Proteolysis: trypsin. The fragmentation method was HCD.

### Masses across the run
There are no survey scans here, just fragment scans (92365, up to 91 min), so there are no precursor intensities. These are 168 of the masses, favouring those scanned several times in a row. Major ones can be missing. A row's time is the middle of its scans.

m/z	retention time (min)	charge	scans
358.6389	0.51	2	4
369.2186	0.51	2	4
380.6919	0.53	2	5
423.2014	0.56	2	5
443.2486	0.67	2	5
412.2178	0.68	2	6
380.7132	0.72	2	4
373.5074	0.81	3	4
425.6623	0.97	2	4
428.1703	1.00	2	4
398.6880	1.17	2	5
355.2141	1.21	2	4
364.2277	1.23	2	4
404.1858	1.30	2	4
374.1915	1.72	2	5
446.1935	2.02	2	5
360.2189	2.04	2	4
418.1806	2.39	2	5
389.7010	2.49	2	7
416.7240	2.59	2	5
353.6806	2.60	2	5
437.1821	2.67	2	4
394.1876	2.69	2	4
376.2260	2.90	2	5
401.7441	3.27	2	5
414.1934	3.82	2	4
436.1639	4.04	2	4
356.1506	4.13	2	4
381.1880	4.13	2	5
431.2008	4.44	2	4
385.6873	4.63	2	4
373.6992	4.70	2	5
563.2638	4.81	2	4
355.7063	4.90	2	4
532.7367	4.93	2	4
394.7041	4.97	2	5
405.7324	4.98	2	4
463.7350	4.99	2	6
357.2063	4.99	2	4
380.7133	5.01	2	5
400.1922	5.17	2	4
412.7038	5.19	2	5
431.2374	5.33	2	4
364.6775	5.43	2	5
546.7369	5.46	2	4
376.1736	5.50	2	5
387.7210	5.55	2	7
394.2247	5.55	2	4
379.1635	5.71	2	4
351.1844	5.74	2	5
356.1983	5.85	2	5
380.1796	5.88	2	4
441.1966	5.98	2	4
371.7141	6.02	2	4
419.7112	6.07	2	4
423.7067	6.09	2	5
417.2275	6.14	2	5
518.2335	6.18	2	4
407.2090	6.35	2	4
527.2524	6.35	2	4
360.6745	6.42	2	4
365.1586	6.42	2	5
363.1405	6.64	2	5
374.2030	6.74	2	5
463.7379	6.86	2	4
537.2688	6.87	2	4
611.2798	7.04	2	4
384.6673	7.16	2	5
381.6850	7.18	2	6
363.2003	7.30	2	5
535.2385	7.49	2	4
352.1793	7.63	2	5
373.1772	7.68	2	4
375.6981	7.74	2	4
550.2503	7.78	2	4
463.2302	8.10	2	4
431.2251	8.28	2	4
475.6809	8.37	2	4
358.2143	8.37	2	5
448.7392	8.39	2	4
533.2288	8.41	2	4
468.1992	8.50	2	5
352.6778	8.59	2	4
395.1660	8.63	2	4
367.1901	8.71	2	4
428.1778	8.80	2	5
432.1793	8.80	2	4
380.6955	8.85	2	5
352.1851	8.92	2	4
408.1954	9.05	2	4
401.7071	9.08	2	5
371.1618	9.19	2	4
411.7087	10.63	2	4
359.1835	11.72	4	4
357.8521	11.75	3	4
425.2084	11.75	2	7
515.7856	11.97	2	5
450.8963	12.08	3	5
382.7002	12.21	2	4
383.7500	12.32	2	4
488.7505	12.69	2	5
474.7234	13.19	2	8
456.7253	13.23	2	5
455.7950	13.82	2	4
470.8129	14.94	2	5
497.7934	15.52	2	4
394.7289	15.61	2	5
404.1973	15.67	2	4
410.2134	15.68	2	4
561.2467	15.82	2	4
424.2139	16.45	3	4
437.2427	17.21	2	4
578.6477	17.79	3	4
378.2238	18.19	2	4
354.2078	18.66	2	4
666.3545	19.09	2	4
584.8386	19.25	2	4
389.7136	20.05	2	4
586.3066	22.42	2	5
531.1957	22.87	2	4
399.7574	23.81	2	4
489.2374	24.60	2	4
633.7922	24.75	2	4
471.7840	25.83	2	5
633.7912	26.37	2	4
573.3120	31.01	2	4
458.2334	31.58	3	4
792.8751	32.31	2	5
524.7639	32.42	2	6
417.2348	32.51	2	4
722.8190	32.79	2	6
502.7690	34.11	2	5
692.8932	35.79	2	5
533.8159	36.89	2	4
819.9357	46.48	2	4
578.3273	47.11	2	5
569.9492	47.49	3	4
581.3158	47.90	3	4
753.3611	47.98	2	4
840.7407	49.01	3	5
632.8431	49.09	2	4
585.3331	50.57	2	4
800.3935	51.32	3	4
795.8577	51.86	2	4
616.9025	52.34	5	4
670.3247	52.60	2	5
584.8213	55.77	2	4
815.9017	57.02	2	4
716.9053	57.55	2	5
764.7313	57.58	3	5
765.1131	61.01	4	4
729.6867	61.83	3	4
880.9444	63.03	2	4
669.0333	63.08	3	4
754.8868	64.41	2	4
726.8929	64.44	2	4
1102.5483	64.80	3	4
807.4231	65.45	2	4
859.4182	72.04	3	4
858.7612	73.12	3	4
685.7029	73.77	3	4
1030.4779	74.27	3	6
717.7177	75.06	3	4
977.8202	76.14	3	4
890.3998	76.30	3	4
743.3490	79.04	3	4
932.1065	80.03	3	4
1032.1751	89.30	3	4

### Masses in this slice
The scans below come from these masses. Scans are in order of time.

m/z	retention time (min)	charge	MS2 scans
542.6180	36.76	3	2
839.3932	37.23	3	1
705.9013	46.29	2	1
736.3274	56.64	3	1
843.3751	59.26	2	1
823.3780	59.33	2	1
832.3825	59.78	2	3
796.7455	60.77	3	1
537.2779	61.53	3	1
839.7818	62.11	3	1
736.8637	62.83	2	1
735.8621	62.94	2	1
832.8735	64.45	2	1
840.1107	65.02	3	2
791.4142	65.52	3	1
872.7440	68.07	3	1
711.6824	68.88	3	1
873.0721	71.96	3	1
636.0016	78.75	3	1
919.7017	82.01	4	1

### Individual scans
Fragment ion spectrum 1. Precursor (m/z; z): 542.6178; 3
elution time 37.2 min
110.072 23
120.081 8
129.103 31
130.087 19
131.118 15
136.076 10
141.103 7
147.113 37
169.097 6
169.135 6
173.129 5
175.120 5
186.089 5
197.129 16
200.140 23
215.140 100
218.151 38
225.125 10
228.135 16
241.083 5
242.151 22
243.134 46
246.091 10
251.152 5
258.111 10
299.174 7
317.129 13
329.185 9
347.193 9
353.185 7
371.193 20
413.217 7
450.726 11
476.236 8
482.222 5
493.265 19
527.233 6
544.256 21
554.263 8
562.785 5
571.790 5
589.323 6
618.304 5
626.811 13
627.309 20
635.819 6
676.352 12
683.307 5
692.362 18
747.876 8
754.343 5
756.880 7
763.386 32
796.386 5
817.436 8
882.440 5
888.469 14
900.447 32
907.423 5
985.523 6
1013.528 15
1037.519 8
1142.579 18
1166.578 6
Annotated peaks: imm H (110.072); y1-H2O+ (129.103); y1-NH3+ (130.087); y1+ (147.113); y2-H2O+ (200.140); a2+ (215.140); y2+ (218.151); b2-H2O+ (225.125); internal-LQ (242.151); b2+ (243.134); internal-LH (251.152); internal-QE (258.111); y3-H2O+ (329.185); y3+ (347.193); internal-ELQ-H2O (353.185); internal-ELQ (371.193); y8++ (450.726); y4+ (476.236); y10-H2O++ (562.785); y10++ (571.790); y5+ (589.323); y11-H2O++ (626.811); y11-NH3++ (627.309); y11++ (635.819); y6+ (676.352); y12++ (692.362); y13-H2O++ (747.876); y13++ (756.880); y7+ (763.386); y8-H2O+ (882.440); y8+ (900.447); y9+ (1013.528); y10+ (1142.579)
Match: LELQELHSSLEEAK (prob. 0.99)

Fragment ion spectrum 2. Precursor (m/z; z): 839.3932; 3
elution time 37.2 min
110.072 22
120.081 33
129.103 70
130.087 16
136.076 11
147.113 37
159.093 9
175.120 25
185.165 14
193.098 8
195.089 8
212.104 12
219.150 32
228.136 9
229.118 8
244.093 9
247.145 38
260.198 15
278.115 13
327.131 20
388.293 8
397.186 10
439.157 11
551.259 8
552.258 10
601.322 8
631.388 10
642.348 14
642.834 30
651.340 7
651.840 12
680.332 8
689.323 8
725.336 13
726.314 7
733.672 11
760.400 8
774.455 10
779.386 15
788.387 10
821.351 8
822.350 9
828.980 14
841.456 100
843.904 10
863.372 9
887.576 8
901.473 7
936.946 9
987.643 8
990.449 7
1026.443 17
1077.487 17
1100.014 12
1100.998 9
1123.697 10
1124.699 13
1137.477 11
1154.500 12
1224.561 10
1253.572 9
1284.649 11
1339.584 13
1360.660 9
Annotated peaks: none made
Match: not identified

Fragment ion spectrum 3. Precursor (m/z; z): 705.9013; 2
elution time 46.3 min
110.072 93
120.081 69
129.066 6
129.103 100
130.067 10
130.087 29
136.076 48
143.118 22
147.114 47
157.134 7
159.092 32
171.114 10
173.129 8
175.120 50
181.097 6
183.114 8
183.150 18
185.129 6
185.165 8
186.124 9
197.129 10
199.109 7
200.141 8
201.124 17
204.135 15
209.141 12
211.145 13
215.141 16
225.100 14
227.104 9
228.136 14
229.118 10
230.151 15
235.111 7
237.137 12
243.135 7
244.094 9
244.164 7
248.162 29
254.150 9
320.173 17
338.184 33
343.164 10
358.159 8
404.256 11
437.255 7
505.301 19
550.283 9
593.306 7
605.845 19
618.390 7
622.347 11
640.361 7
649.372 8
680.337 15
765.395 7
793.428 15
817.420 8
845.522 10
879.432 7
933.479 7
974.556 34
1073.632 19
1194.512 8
Annotated peaks: imm H (110.072); y1-H2O+ (129.103); y1-NH3+ (130.087); y1+ (147.114); a2+ (173.129); b2-H2O+ (183.114); internal-IT-H2O (197.129); internal-NL-CO (200.141); b2+ (201.124); internal-HV-CO (209.141); internal-IT (215.141); internal-SH (225.100); internal-NL (228.136); internal-VE (229.118); y2-H2O+ (230.151); internal-HV (237.137); internal-EN (244.094); y2+ (248.162); b3-H2O+ (320.173); b3+ (338.184); internal-VEN (343.164); y4+ (404.256); b4+ (437.255); y5+ (505.301); y11++ (605.845); y6+ (618.390); y12-H2O++ (640.361); y12++ (649.372); b6+ (680.337); b7+ (793.428); y8+ (845.522); y9+ (974.556); y10+ (1073.632)
Match: LSHVENLITGVTK (prob. 0.99)

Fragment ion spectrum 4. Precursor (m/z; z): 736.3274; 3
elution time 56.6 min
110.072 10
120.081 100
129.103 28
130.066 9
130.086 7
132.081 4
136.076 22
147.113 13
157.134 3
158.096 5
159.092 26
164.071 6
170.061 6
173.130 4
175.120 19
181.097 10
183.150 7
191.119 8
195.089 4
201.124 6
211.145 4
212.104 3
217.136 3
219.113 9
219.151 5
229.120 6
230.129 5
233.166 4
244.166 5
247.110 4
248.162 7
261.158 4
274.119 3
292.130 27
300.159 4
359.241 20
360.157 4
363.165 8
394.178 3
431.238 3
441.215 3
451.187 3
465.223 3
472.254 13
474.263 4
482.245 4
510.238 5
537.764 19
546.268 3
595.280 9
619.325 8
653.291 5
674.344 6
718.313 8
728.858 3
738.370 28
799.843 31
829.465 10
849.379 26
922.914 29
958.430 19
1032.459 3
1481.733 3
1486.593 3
Annotated peaks: imm F (120.081); imm Y (136.076); y1-NH3+ (158.096); y1+ (175.120); internal-FA-CO (191.119); internal-FA (219.113); b3-H2O+ (274.119); b3+ (292.130); internal-DAI (300.159); y3+ (359.241); b4+ (363.165); internal-VYM (394.178); a5+ (482.245); b5+ (510.238); y9++ (537.764); y10++ (595.280); y6+ (674.344); y12++ (718.313); y13++ (799.843); y14++ (849.379); y15++ (922.914); y16++ (958.430)
Match: SGFAFVYMDDERDAEDAIR (prob. 0.99)

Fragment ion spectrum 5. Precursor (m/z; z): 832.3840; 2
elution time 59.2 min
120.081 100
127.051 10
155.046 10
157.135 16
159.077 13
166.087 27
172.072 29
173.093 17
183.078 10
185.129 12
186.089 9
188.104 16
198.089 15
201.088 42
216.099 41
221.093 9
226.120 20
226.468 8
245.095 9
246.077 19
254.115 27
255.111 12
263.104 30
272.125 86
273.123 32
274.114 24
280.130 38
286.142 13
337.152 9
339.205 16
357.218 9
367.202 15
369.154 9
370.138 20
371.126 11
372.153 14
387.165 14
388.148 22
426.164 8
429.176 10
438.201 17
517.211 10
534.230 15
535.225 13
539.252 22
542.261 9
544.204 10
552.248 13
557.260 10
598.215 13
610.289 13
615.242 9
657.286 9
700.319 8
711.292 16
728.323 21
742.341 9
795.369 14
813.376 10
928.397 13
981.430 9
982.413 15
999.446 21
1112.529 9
Annotated peaks: imm F (120.081); internal-AL-CO (157.135); internal-TG (159.077); y1+ (166.087); internal-GN (172.072); a2+ (173.093); b2-H2O+ (183.078); internal-AL (185.129); internal-AN (186.089); internal-NT-CO (188.104); internal-NT-H2O (198.089); b2+ (201.088); internal-NT (216.099); b3-H2O+ (254.115); internal-NTG-H2O (255.111); y2-NH3+ (263.104); b3+ (272.125); internal-NTG (273.123); y2+ (280.130); internal-LGD (286.142); y3+ (337.152); b4-H2O+ (367.202); internal-DANA (372.153); internal-NTGN (387.165); y4+ (438.201); y5-H2O+ (534.230); b6-H2O+ (539.252); y5+ (552.248); b6+ (557.260); b7-H2O+ (610.289); b8+ (742.341); b9-H2O+ (795.369); b9+ (813.376); b10+ (928.397); b11-H2O+ (981.430); b11-NH3+ (982.413); b11+ (999.446); b12+ (1112.529)
Match: EAALGDANADAINTGNF (prob. 0.99)

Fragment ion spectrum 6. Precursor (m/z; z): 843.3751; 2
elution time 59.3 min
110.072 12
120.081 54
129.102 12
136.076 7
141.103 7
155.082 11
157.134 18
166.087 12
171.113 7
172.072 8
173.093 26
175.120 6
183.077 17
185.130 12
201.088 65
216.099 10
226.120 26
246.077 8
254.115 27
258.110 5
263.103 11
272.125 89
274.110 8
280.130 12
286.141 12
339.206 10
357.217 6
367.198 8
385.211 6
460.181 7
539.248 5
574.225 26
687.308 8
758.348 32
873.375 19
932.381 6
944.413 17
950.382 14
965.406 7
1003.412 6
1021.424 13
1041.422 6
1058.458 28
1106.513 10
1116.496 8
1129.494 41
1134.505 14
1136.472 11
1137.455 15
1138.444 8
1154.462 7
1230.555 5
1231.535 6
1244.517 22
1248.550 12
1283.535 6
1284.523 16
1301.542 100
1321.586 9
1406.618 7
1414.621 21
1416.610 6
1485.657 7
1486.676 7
Compared with scan 5, the neutral mass is about 21.98 Da heavier. The peaks in common include scan 5's b2+, b3+, y1+ and y2+. Moved by the same mass: that scan's b10+ to 950.382, b11+ to 1021.424, b12+ to 1134.505.
Annotated peaks: imm F (120.081); internal-AL-CO (157.134); y1+ (166.087); internal-LG (171.113); internal-GN (172.072); a2+ (173.093); b2-H2O+ (183.077); internal-AL (185.130); b2+ (201.088); internal-NT (216.099); b3-H2O+ (254.115); y2-NH3+ (263.103); b3+ (272.125); y2+ (280.130); internal-LGD (286.141); a4+ (357.217); b4-H2O+ (367.198); b4+ (385.211); b6-H2O+ (539.248); y8+ (873.375); b10-H2O+ (932.381); y9+ (944.413); b10+ (950.382); b11-H2O+ (1003.412); b11+ (1021.424); y10-NH3+ (1041.422); y10+ (1058.458); a12+ (1106.513); b12-H2O+ (1116.496); y11+ (1129.494); b12+ (1134.505); b13-NH3+ (1231.535); y12+ (1244.517); b13+ (1248.550); y13-H2O+ (1283.535); y13-NH3+ (1284.523); y13+ (1301.542); b15+ (1406.618); y14+ (1414.621); y15+ (1485.657)
Match: EAALGDANADAINTGNF and a sodium ion in place of a proton (+21.982 Da), position not fixed by the fragments (prob. 0.90)

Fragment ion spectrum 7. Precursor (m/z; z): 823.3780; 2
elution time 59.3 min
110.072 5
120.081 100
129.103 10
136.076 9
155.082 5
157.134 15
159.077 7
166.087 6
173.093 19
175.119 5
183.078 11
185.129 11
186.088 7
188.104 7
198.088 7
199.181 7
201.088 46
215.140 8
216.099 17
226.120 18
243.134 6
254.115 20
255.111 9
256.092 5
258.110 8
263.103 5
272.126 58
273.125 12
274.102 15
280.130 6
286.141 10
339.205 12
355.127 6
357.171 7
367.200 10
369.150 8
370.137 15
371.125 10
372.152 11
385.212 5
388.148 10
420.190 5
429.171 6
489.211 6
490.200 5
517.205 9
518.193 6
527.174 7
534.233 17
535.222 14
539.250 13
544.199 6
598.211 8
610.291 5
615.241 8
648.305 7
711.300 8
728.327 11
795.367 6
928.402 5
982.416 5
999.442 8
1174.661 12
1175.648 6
Compared with scan 5, this peptide measures about 18.01 Da lighter. The peaks in common include that scan's b2+, b3+, b10+, b11+, y1+ and y2+. Moved by the same mass: that scan's y4+ to 420.190, y5+ to 534.233.
Annotated peaks: imm F (120.081); internal-AL-CO (157.134); y1+ (166.087); a2+ (173.093); b2-H2O+ (183.078); internal-AL (185.129); internal-AN (186.088); internal-NT[Dehydrated] (198.088); b2+ (201.088); b3-H2O+ (254.115); internal-NT[Dehydrated]G (255.111); internal-ADA (258.110); y2-NH3+ (263.103); b3+ (272.126); y2+ (280.130); internal-LGD (286.141); b4-H2O+ (367.200); internal-DANA (372.152); b4+ (385.212); y4+ (420.190); y5-NH3+ (517.205); y5+ (534.233); b6-H2O+ (539.250); b7-H2O+ (610.291); b9-H2O+ (795.367); b10+ (928.402); b11-NH3+ (982.416); b11+ (999.442)
Match: EAALGDANADAINT[Dehydrated]GNF (prob. 0.85)

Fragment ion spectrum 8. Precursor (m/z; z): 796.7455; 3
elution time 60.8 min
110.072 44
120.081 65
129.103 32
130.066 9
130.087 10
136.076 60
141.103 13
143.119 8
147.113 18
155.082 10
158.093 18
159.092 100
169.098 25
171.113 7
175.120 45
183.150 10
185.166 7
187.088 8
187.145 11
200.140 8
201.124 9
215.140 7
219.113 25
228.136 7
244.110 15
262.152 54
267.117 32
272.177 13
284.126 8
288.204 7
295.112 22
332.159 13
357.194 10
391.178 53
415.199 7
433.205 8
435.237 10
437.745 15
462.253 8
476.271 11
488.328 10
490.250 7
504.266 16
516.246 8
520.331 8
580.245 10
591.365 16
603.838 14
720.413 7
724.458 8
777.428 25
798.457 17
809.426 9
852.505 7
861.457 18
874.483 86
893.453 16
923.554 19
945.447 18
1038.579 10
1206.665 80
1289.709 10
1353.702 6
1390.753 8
Annotated peaks: imm H (110.072); imm F (120.081); imm Y (136.076); internal-PA-CO (141.103); y1-NH3+ (158.093); imm W (159.092); internal-PA (169.098); y1+ (175.120); b2-H2O+ (187.088); internal-VT (201.124); internal-GW (244.110); internal-PAD (284.126); y2+ (288.204); internal-GWI (357.194); b3+ (391.178); a4+ (476.271); y4+ (488.328); b4+ (504.266); internal-PAYTM[Oxidation] (580.245); y11++ (603.838); y6+ (724.458); y14++ (809.426); y7+ (852.505); y16-CH4SO++ (861.457); y16++ (893.453); y8+ (923.554); y9+ (1038.579); y11+ (1206.665); y12-CH4SO+ (1289.709); y12+ (1353.702); y13-CH4SO+ (1390.753)
Match: FGWIVPAYTM[Oxidation]PADAQHVTVLR (prob. 0.95)

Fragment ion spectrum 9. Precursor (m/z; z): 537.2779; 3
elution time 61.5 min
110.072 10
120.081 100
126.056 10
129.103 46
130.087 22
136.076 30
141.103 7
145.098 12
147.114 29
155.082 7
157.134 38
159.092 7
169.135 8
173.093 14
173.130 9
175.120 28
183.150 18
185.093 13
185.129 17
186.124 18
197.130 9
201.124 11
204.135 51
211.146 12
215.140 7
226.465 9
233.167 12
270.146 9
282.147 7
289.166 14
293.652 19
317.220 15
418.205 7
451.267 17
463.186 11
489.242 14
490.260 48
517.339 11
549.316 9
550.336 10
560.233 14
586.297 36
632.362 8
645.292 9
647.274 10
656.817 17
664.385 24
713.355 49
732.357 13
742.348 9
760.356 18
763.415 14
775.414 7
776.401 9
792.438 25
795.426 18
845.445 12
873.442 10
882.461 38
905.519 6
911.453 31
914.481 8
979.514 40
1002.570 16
Annotated peaks: imm F (120.081); a2+ (157.134); y1+ (175.120); b2+ (185.129); y2+ (289.166); y5++ (293.652); y3+ (418.205); y4+ (489.242); y5+ (586.297); y11++ (656.817); y12++ (713.355); b8+ (911.453)
Match: AILSEFVEIPAENR, carrying a sodium ion in place of a proton (+21.982 Da) at an undetermined site (prob. 0.90)

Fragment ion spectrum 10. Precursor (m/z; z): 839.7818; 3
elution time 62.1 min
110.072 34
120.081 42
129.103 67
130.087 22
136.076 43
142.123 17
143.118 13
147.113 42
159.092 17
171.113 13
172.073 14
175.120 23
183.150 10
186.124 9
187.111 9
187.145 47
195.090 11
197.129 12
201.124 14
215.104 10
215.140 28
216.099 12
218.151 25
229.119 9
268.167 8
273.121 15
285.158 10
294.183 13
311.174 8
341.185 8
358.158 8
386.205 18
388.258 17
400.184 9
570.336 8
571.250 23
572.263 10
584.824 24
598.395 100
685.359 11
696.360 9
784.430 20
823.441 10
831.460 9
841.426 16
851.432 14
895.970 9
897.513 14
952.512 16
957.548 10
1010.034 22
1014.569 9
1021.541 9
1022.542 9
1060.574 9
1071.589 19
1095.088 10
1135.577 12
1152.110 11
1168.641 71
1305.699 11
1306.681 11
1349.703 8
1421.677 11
Annotated peaks: imm H (110.072); imm F (120.081); y1-H2O+ (129.103); y1-NH3+ (130.087); internal-GL-CO (143.118); y1+ (147.113); internal-GL (171.113); internal-NG (172.073); a2+ (187.145); b2-H2O+ (197.129); y2-NH3+ (201.124); b2+ (215.140); internal-TN (216.099); y2+ (218.151); internal-LD (229.119); internal-PLG (268.167); internal-TNG (273.121); internal-NGL (285.158); b3-H2O+ (311.174); b4+ (386.205); y4+ (388.258); internal-NGLD (400.184); internal-PGGPFD (571.250); y12++ (584.824); y6+ (598.395); y16++ (831.460); y9+ (957.548); y19++ (1010.034); y10+ (1014.569); y11+ (1071.589); y21++ (1095.088); y22++ (1152.110); y12+ (1168.641); y13+ (1305.699); b12+ (1349.703)
Match: ITNGLDLEDKLHPGGPFDPLGLAK (prob. 0.99)

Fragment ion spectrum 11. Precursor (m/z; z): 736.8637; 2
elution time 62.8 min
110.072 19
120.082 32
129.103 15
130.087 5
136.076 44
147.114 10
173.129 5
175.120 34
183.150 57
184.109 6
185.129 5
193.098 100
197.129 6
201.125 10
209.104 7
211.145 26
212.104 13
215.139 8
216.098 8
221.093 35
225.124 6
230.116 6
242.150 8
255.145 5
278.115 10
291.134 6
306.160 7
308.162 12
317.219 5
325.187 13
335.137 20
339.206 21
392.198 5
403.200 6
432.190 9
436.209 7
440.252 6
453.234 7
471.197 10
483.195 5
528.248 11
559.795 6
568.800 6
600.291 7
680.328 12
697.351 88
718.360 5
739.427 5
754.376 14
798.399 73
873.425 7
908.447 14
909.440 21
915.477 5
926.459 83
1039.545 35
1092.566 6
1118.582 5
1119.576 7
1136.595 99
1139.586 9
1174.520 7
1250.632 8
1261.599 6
Annotated peaks: imm F (120.082); imm Y (136.076); y1+ (175.120); internal-PL-CO (183.150); internal-NP-CO (184.109); a2+ (193.098); internal-PL (211.145); internal-NP (212.104); b2+ (221.093); internal-QT (230.116); internal-LQ (242.150); internal-YN (278.115); y2+ (306.160); internal-NPL (325.187); b3+ (335.137); internal-PLQ (339.206); internal-PFF (392.198); b4+ (432.190); internal-PLQT (440.252); y3+ (453.234); b5-NH3+ (528.248); y9-H2O++ (559.795); y9++ (568.800); y5-NH3+ (680.328); y5+ (697.351); y6+ (798.399); y7-H2O+ (908.447); y7-NH3+ (909.440); y7+ (926.459); y8+ (1039.545); y9-H2O+ (1118.582); y9-NH3+ (1119.576); y9+ (1136.595); y10+ (1250.632)
Match: GYNPLQTPFFMR picked at isotope +2 (prob. 0.99)

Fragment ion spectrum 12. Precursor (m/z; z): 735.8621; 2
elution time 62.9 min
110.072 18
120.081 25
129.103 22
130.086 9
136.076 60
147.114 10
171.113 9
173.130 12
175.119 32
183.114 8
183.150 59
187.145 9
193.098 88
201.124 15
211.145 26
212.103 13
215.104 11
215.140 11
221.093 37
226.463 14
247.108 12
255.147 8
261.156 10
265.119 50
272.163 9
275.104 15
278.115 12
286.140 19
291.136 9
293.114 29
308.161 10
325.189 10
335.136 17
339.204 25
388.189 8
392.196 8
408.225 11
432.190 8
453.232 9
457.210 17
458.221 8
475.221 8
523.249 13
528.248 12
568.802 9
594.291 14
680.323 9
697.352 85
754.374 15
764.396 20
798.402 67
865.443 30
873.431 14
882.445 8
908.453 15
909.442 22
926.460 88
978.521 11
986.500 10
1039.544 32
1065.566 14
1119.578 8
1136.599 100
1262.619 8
Annotated peaks: imm F (120.081); imm Y (136.076); y1+ (175.119); internal-PL-CO (183.150); a2+ (193.098); internal-PL (211.145); internal-NP (212.103); b2+ (221.093); internal-YN (278.115); internal-NPL (325.189); b3+ (335.136); internal-PLQ (339.204); internal-PFF (392.196); b4+ (432.190); y3+ (453.232); b5-NH3+ (528.248); y9++ (568.802); y5-NH3+ (680.323); y5+ (697.352); y6+ (798.402); y7-H2O+ (908.453); y7+ (926.460); y8+ (1039.544); y9-NH3+ (1119.578); y9+ (1136.599)
Match: GYNPLQTPFFMR (prob. 0.99)
Likely interfering peptide: EYLSITGLADFNK (2+), giving y1+ (147.114); y2+ (261.156); b2+ (293.114); y3+ (408.225); y5+ (594.291); y7+ (764.396); y8+ (865.443); y10+ (1065.566)

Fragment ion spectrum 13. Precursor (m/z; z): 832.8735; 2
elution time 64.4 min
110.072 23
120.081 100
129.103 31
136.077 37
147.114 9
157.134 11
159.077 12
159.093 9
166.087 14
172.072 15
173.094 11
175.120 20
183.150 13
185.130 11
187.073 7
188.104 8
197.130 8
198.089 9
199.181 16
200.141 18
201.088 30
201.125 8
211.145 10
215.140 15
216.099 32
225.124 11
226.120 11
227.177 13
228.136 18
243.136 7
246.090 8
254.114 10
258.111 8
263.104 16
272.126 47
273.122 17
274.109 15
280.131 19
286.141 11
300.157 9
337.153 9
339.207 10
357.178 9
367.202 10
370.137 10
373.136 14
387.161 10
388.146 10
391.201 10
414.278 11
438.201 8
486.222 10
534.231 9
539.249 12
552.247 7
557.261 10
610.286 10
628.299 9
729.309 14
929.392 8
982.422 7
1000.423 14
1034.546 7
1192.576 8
Relative to scan 5, this peptide measures about 0.98 Da heavier. The peaks in common include scan 5's b2+, b3+, b6+, y1+, y2+, y3+, y4+ and y5+. Shifted by that mass: that scan's b10+ to 929.392, b11+ to 1000.423.
Annotated peaks: imm F (120.081); y1+ (166.087); a2+ (173.094); b2+ (201.088); b3-H2O+ (254.114); internal-AN[Deamidated]A (258.111); y2-NH3+ (263.104); b3+ (272.126); internal-NTG (273.122); y2+ (280.131); internal-LGD (286.141); internal-DAI (300.157); y3+ (337.153); internal-ALGD (357.178); b4-H2O+ (367.202); internal-DAN[Deamidated]A (373.136); internal-NTGN (387.161); y4+ (438.201); y5-H2O+ (534.231); b6-H2O+ (539.249); y5+ (552.247); b6+ (557.261); b7-H2O+ (610.286); b7+ (628.299); b10+ (929.392); b11-H2O+ (982.422); b11+ (1000.423)
Match: EAALGDAN[Deamidated]ADAINTGNF (prob. 0.95)

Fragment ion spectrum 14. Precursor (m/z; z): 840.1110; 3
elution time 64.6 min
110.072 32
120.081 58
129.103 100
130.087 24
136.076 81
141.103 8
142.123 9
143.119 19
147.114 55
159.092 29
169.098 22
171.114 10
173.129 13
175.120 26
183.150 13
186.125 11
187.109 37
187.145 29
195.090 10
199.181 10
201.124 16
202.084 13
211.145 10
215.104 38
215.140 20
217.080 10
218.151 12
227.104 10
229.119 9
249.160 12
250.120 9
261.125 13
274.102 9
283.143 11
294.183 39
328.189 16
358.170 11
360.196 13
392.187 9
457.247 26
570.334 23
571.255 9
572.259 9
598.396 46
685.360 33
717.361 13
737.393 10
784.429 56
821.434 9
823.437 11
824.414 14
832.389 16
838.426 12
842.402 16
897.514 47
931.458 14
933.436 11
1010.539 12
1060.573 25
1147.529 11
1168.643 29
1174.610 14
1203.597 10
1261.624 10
Annotated peaks: imm H (110.072); imm F (120.081); y1-H2O+ (129.103); y1-NH3+ (130.087); y1+ (147.114); a2+ (187.145); y2-NH3+ (201.124); b2+ (215.140); y2+ (218.151); internal-PGGPFD (571.255); y6+ (598.396); y12+ (1168.643)
Match: ITN[Deamidated]GLDLEDKLHPGGPFDPLGLAK (prob. 0.40)

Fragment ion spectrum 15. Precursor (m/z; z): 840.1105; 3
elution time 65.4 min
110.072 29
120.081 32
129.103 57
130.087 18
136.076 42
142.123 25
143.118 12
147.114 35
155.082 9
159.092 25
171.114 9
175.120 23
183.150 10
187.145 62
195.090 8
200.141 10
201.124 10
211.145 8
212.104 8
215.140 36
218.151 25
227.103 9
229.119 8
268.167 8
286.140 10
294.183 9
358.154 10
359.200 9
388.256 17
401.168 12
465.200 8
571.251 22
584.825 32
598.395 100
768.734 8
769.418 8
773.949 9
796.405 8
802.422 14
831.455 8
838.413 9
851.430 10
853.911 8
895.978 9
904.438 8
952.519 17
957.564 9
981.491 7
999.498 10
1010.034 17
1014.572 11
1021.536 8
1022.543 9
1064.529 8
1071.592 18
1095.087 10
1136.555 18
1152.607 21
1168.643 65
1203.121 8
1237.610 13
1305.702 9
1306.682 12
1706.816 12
Compared with scan 10, the neutral mass is about 0.99 Da heavier. Shared peaks include that scan's y10+, y11+, y12+, y12++, y13+, y16++, y19++ and y21++. Shifted by that mass, divided by the ion's charge: that scan's y22++ to 1152.607.
Annotated peaks: imm H (110.072); imm F (120.081); y1-H2O+ (129.103); y1-NH3+ (130.087); internal-GL-CO (143.118); y1+ (147.114); internal-PG (155.082); internal-GL (171.114); internal-PL-CO (183.150); a2+ (187.145); y2-H2O+ (200.141); y2-NH3+ (201.124); internal-PL (211.145); internal-PGG (212.104); b2+ (215.140); y2+ (218.151); internal-LD (229.119); internal-PLG (268.167); internal-N[Deamidated]GL (286.140); y4+ (388.256); internal-N[Deamidated]GLD (401.168); internal-PGGPFD (571.251); y12++ (584.825); y6+ (598.395); y22+++ (768.734); y15++ (773.949); y23+++ (802.422); y16++ (831.455); y17++ (895.978); y18++ (952.519); y19++ (1010.034); y10+ (1014.572); y11+ (1071.592); y21++ (1095.087); y22++ (1152.607); y12+ (1168.643); y23++ (1203.121); y13+ (1305.702)
Match: ITN[Deamidated]GLDLEDKLHPGGPFDPLGLAK (prob. 0.99)

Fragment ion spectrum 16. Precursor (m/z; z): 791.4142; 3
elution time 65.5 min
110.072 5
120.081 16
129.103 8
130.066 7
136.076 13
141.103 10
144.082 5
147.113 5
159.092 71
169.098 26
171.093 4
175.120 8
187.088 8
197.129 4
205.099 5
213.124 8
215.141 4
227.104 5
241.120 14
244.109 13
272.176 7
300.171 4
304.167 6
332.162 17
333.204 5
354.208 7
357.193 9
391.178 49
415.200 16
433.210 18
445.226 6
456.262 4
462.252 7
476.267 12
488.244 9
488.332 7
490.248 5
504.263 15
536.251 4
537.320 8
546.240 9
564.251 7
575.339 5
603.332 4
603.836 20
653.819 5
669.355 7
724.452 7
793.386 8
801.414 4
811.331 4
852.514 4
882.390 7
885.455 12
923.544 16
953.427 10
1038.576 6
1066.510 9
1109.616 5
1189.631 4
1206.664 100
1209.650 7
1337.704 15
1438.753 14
Relative to scan 8, this peptide measures about 15.99 Da lighter. The peaks in common include that scan's b4+, y1+, y6+, y7+, y8+, y9+, y11+ and y11++. Moved by the same mass, divided by the ion's charge: that scan's y12+ to 1337.704, y14++ to 801.414, y16++ to 885.455.
Annotated peaks: imm H (110.072); imm F (120.081); imm Y (136.076); internal-PA-CO (141.103); imm W (159.092); internal-PA (169.098); y1+ (175.120); b2-H2O+ (187.088); internal-VP (197.129); b2+ (205.099); internal-GW (244.109); internal-WI-CO (272.176); internal-WI (300.171); internal-PAY (332.162); internal-GWI (357.193); b3+ (391.178); internal-PAYT (433.210); internal-GWIV (456.262); a4+ (476.267); b4+ (504.263); internal-PAYTM (564.251); a5+ (575.339); b5+ (603.332); y11++ (603.836); y12++ (669.355); y6+ (724.452); y14++ (801.414); y7+ (852.514); y16++ (885.455); y8+ (923.544); y9+ (1038.576); y10+ (1109.616); y11-NH3+ (1189.631); y11+ (1206.664); y12+ (1337.704); y13+ (1438.753)
Match: FGWIVPAYTMPADAQHVTVLR (prob. 0.95)

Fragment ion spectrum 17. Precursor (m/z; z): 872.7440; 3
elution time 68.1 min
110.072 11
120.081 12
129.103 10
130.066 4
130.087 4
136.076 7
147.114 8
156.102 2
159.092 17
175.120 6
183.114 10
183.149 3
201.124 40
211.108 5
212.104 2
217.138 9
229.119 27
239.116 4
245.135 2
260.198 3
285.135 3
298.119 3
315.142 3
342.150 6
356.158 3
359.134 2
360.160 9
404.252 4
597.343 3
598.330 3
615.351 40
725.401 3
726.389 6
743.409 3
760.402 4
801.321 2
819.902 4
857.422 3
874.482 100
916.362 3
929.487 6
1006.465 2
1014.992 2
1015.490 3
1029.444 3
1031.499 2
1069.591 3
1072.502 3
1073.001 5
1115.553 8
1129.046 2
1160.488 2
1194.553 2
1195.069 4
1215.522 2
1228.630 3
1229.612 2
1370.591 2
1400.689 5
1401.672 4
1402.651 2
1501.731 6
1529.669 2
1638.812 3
Annotated peaks: imm H (110.072); imm F (120.081); y1-H2O+ (129.103); y1-NH3+ (130.087); y1+ (147.114); imm W (159.092); a2+ (201.124); b2-H2O+ (211.108); internal-PN (212.104); internal-MI-CO (217.138); b2+ (229.119); internal-HT (239.116); internal-MI (245.135); y2+ (260.198); internal-FH (285.135); b3-H2O+ (342.150); internal-PNGS (356.158); internal-DGW (359.134); b3+ (360.160); y4+ (404.252); y6-H2O+ (597.343); y6+ (615.351); y7-H2O+ (725.401); y7-NH3+ (726.389); y7+ (743.409); y15++ (819.902); y8+ (929.487); y18-NH3++ (1006.465); y18++ (1014.992); y18++ iso1 (1015.490); y19++ (1072.502); y19++ iso1 (1073.001); y10+ (1115.553); y20++ (1129.046); y21++ (1194.553); y11+ (1228.630); b12-H2O+ (1370.591); y13+ (1400.689); y14+ (1501.731)
Match: EVMIDGWFHTGDIGEWQPNGSLK (prob. 0.99)

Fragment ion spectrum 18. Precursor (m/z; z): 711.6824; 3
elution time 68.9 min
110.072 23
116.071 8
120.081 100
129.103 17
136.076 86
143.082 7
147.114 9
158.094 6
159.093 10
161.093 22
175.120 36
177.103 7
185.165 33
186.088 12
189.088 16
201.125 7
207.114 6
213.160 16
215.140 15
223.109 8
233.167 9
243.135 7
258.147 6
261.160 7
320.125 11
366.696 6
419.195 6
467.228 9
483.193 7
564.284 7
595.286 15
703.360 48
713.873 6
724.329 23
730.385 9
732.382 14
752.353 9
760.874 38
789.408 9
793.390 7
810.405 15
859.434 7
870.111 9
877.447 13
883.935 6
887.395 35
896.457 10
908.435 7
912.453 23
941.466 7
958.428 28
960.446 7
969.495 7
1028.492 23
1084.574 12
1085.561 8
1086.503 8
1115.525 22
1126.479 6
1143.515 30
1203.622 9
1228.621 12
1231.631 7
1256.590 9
Annotated peaks: imm F (120.081); imm Y (136.076); y1-NH3+ (158.094); y1+ (175.120); a2+ (185.165); internal-GQ (186.088); internal-VT (201.125); b2+ (213.160); internal-FI-CO (233.167); internal-VTG (258.147); internal-FI (261.160); y3+ (467.228); y4+ (595.286); y5+ (724.329); b7+ (730.385); b8-H2O+ (859.434); b8+ (877.447); y6+ (887.395); y7+ (958.428); y8+ (1086.503); y9-NH3+ (1126.479); y9+ (1143.515); y10+ (1256.590)
Match: IVTGVEMFIGQAYEQYER (prob. 0.99)

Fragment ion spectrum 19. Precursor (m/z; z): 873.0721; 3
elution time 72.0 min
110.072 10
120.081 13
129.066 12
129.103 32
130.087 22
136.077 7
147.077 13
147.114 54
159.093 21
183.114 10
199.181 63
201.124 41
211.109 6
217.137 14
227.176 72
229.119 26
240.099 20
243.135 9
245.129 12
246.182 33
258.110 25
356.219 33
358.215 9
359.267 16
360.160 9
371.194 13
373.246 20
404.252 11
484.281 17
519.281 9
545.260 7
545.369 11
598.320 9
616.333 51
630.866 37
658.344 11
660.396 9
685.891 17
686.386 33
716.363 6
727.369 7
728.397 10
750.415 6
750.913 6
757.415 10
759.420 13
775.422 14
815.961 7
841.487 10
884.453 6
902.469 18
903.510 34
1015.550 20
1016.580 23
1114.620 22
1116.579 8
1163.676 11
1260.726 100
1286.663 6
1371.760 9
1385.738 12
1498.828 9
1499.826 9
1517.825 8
Compared with scan 17, this peptide measures about 0.98 Da heavier. The peaks in common include that scan's b2+, b3+, y1+ and y4+. Moved by the same mass: that scan's y6+ to 616.333.
Annotated peaks: imm H (110.072); imm F (120.081); y1-H2O+ (129.103); y1-NH3+ (130.087); y1+ (147.114); imm W (159.093); a2+ (201.124); b2-H2O+ (211.109); b2+ (229.119); b3+ (360.160); y4+ (404.252); y5+ (519.281); y6-H2O+ (598.320); y6+ (616.333); y7-NH3+ (727.369)
Match: EVMIDGWFHTGDIGEWQPN[Deamidated]GSLK (prob. 0.90)

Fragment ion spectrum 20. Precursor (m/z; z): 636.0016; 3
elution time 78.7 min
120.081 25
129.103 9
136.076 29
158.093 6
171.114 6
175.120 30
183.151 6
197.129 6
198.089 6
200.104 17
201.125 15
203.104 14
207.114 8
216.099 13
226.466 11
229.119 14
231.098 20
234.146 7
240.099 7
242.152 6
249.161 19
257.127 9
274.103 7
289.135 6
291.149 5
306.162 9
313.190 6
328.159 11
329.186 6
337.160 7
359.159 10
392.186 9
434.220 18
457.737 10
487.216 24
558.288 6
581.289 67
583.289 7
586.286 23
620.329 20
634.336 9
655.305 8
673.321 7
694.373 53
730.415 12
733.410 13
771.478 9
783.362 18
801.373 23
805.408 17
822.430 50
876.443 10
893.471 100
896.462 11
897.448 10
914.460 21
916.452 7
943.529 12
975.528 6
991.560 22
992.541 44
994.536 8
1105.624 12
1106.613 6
Annotated peaks: imm F (120.081); y1-NH3+ (158.093); internal-VA (171.114); y1+ (175.120); internal-SQ-H2O (198.089); internal-AQ (200.104); a2+ (203.104); internal-SQ (216.099); b2+ (231.098); internal-QL (242.152); internal-QQ (257.127); y2-NH3+ (289.135); y4++ (291.149); y2+ (306.162); internal-AQL (313.190); internal-SQL (329.186); b3+ (359.159); y3+ (434.220); b4+ (487.216); a5+ (558.288); y4+ (581.289); b5+ (586.286); b6-H2O+ (655.305); b6+ (673.321); y5+ (694.373); b7-H2O+ (783.362); b7+ (801.373); y6-NH3+ (805.408); y6+ (822.430); y7-NH3+ (876.443); y7+ (893.471); b8+ (914.460); y8+ (992.541); y9+ (1105.624)
Match: TEQQVSQLVAQLFQMR (prob. 0.99)

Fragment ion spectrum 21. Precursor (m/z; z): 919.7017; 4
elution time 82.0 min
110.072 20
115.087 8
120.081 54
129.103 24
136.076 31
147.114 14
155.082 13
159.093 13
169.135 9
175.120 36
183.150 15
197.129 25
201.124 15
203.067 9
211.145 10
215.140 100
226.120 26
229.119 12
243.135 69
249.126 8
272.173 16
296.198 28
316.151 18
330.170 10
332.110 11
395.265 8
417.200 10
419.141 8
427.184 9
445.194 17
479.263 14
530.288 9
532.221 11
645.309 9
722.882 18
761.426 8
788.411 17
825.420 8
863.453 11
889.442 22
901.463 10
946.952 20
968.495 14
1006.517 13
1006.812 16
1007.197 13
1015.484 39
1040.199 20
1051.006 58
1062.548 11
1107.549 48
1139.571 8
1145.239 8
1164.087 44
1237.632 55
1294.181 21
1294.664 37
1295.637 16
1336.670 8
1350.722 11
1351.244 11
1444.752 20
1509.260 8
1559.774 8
Annotated peaks: imm H (110.072); imm F (120.081); imm W (159.093); y1+ (175.120); internal-DL-CO (201.124); internal-SD (203.067); a2+ (215.140); internal-DL (229.119); b2+ (243.135); internal-SDL (316.151); b3+ (330.170); internal-ESD (332.110); a4+ (417.200); internal-TDSD (419.141); b4-H2O+ (427.184); b4+ (445.194); y13++ (788.411); y21+++ (825.420); y15++ (889.442); y16++ (946.952); y26+++ (1006.517); y17++ (1015.484); y27+++ (1040.199); b19++ (1051.006); y19++ (1107.549); y30+++ (1145.239); y20++ (1164.087); y21++ (1237.632); y22++ (1294.181); y23++ (1350.722); b13-H2O+ (1444.752); y26++ (1509.260); y27++ (1559.774)
Match: LESDLTDSDLLFLLAHDSDEFNRWEAGQVLAR (prob. 0.90)

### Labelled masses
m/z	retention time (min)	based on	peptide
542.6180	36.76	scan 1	LELQELHSSLEEAK
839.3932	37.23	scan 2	unknown
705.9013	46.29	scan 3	LSHVENLITGVTK
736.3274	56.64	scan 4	SGFAFVYMDDERDAEDAIR
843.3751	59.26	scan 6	EAALGDANADAINTGNF, carrying a sodium ion in place of a proton (+21.982 Da) at an undetermined site
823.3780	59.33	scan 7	EAALGDANADAINT[Dehydrated]GNF
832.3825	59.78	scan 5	EAALGDANADAINTGNF
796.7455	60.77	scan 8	FGWIVPAYTM[Oxidation]PADAQHVTVLR
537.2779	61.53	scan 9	AILSEFVEIPAENR with a sodium ion in place of a proton (+21.982 Da); the site is not settled
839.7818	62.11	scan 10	ITNGLDLEDKLHPGGPFDPLGLAK
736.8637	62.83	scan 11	GYNPLQTPFFMR picked at isotope +2
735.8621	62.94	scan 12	GYNPLQTPFFMR
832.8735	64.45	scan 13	EAALGDAN[Deamidated]ADAINTGNF
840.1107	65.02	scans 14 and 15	ITN[Deamidated]GLDLEDKLHPGGPFDPLGLAK
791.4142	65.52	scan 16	FGWIVPAYTMPADAQHVTVLR
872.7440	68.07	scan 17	EVMIDGWFHTGDIGEWQPNGSLK
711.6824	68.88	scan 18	IVTGVEMFIGQAYEQYER
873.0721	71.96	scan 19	EVMIDGWFHTGDIGEWQPN[Deamidated]GSLK
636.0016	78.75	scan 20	TEQQVSQLVAQLFQMR
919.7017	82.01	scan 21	LESDLTDSDLLFLLAHDSDEFNRWEAGQVLAR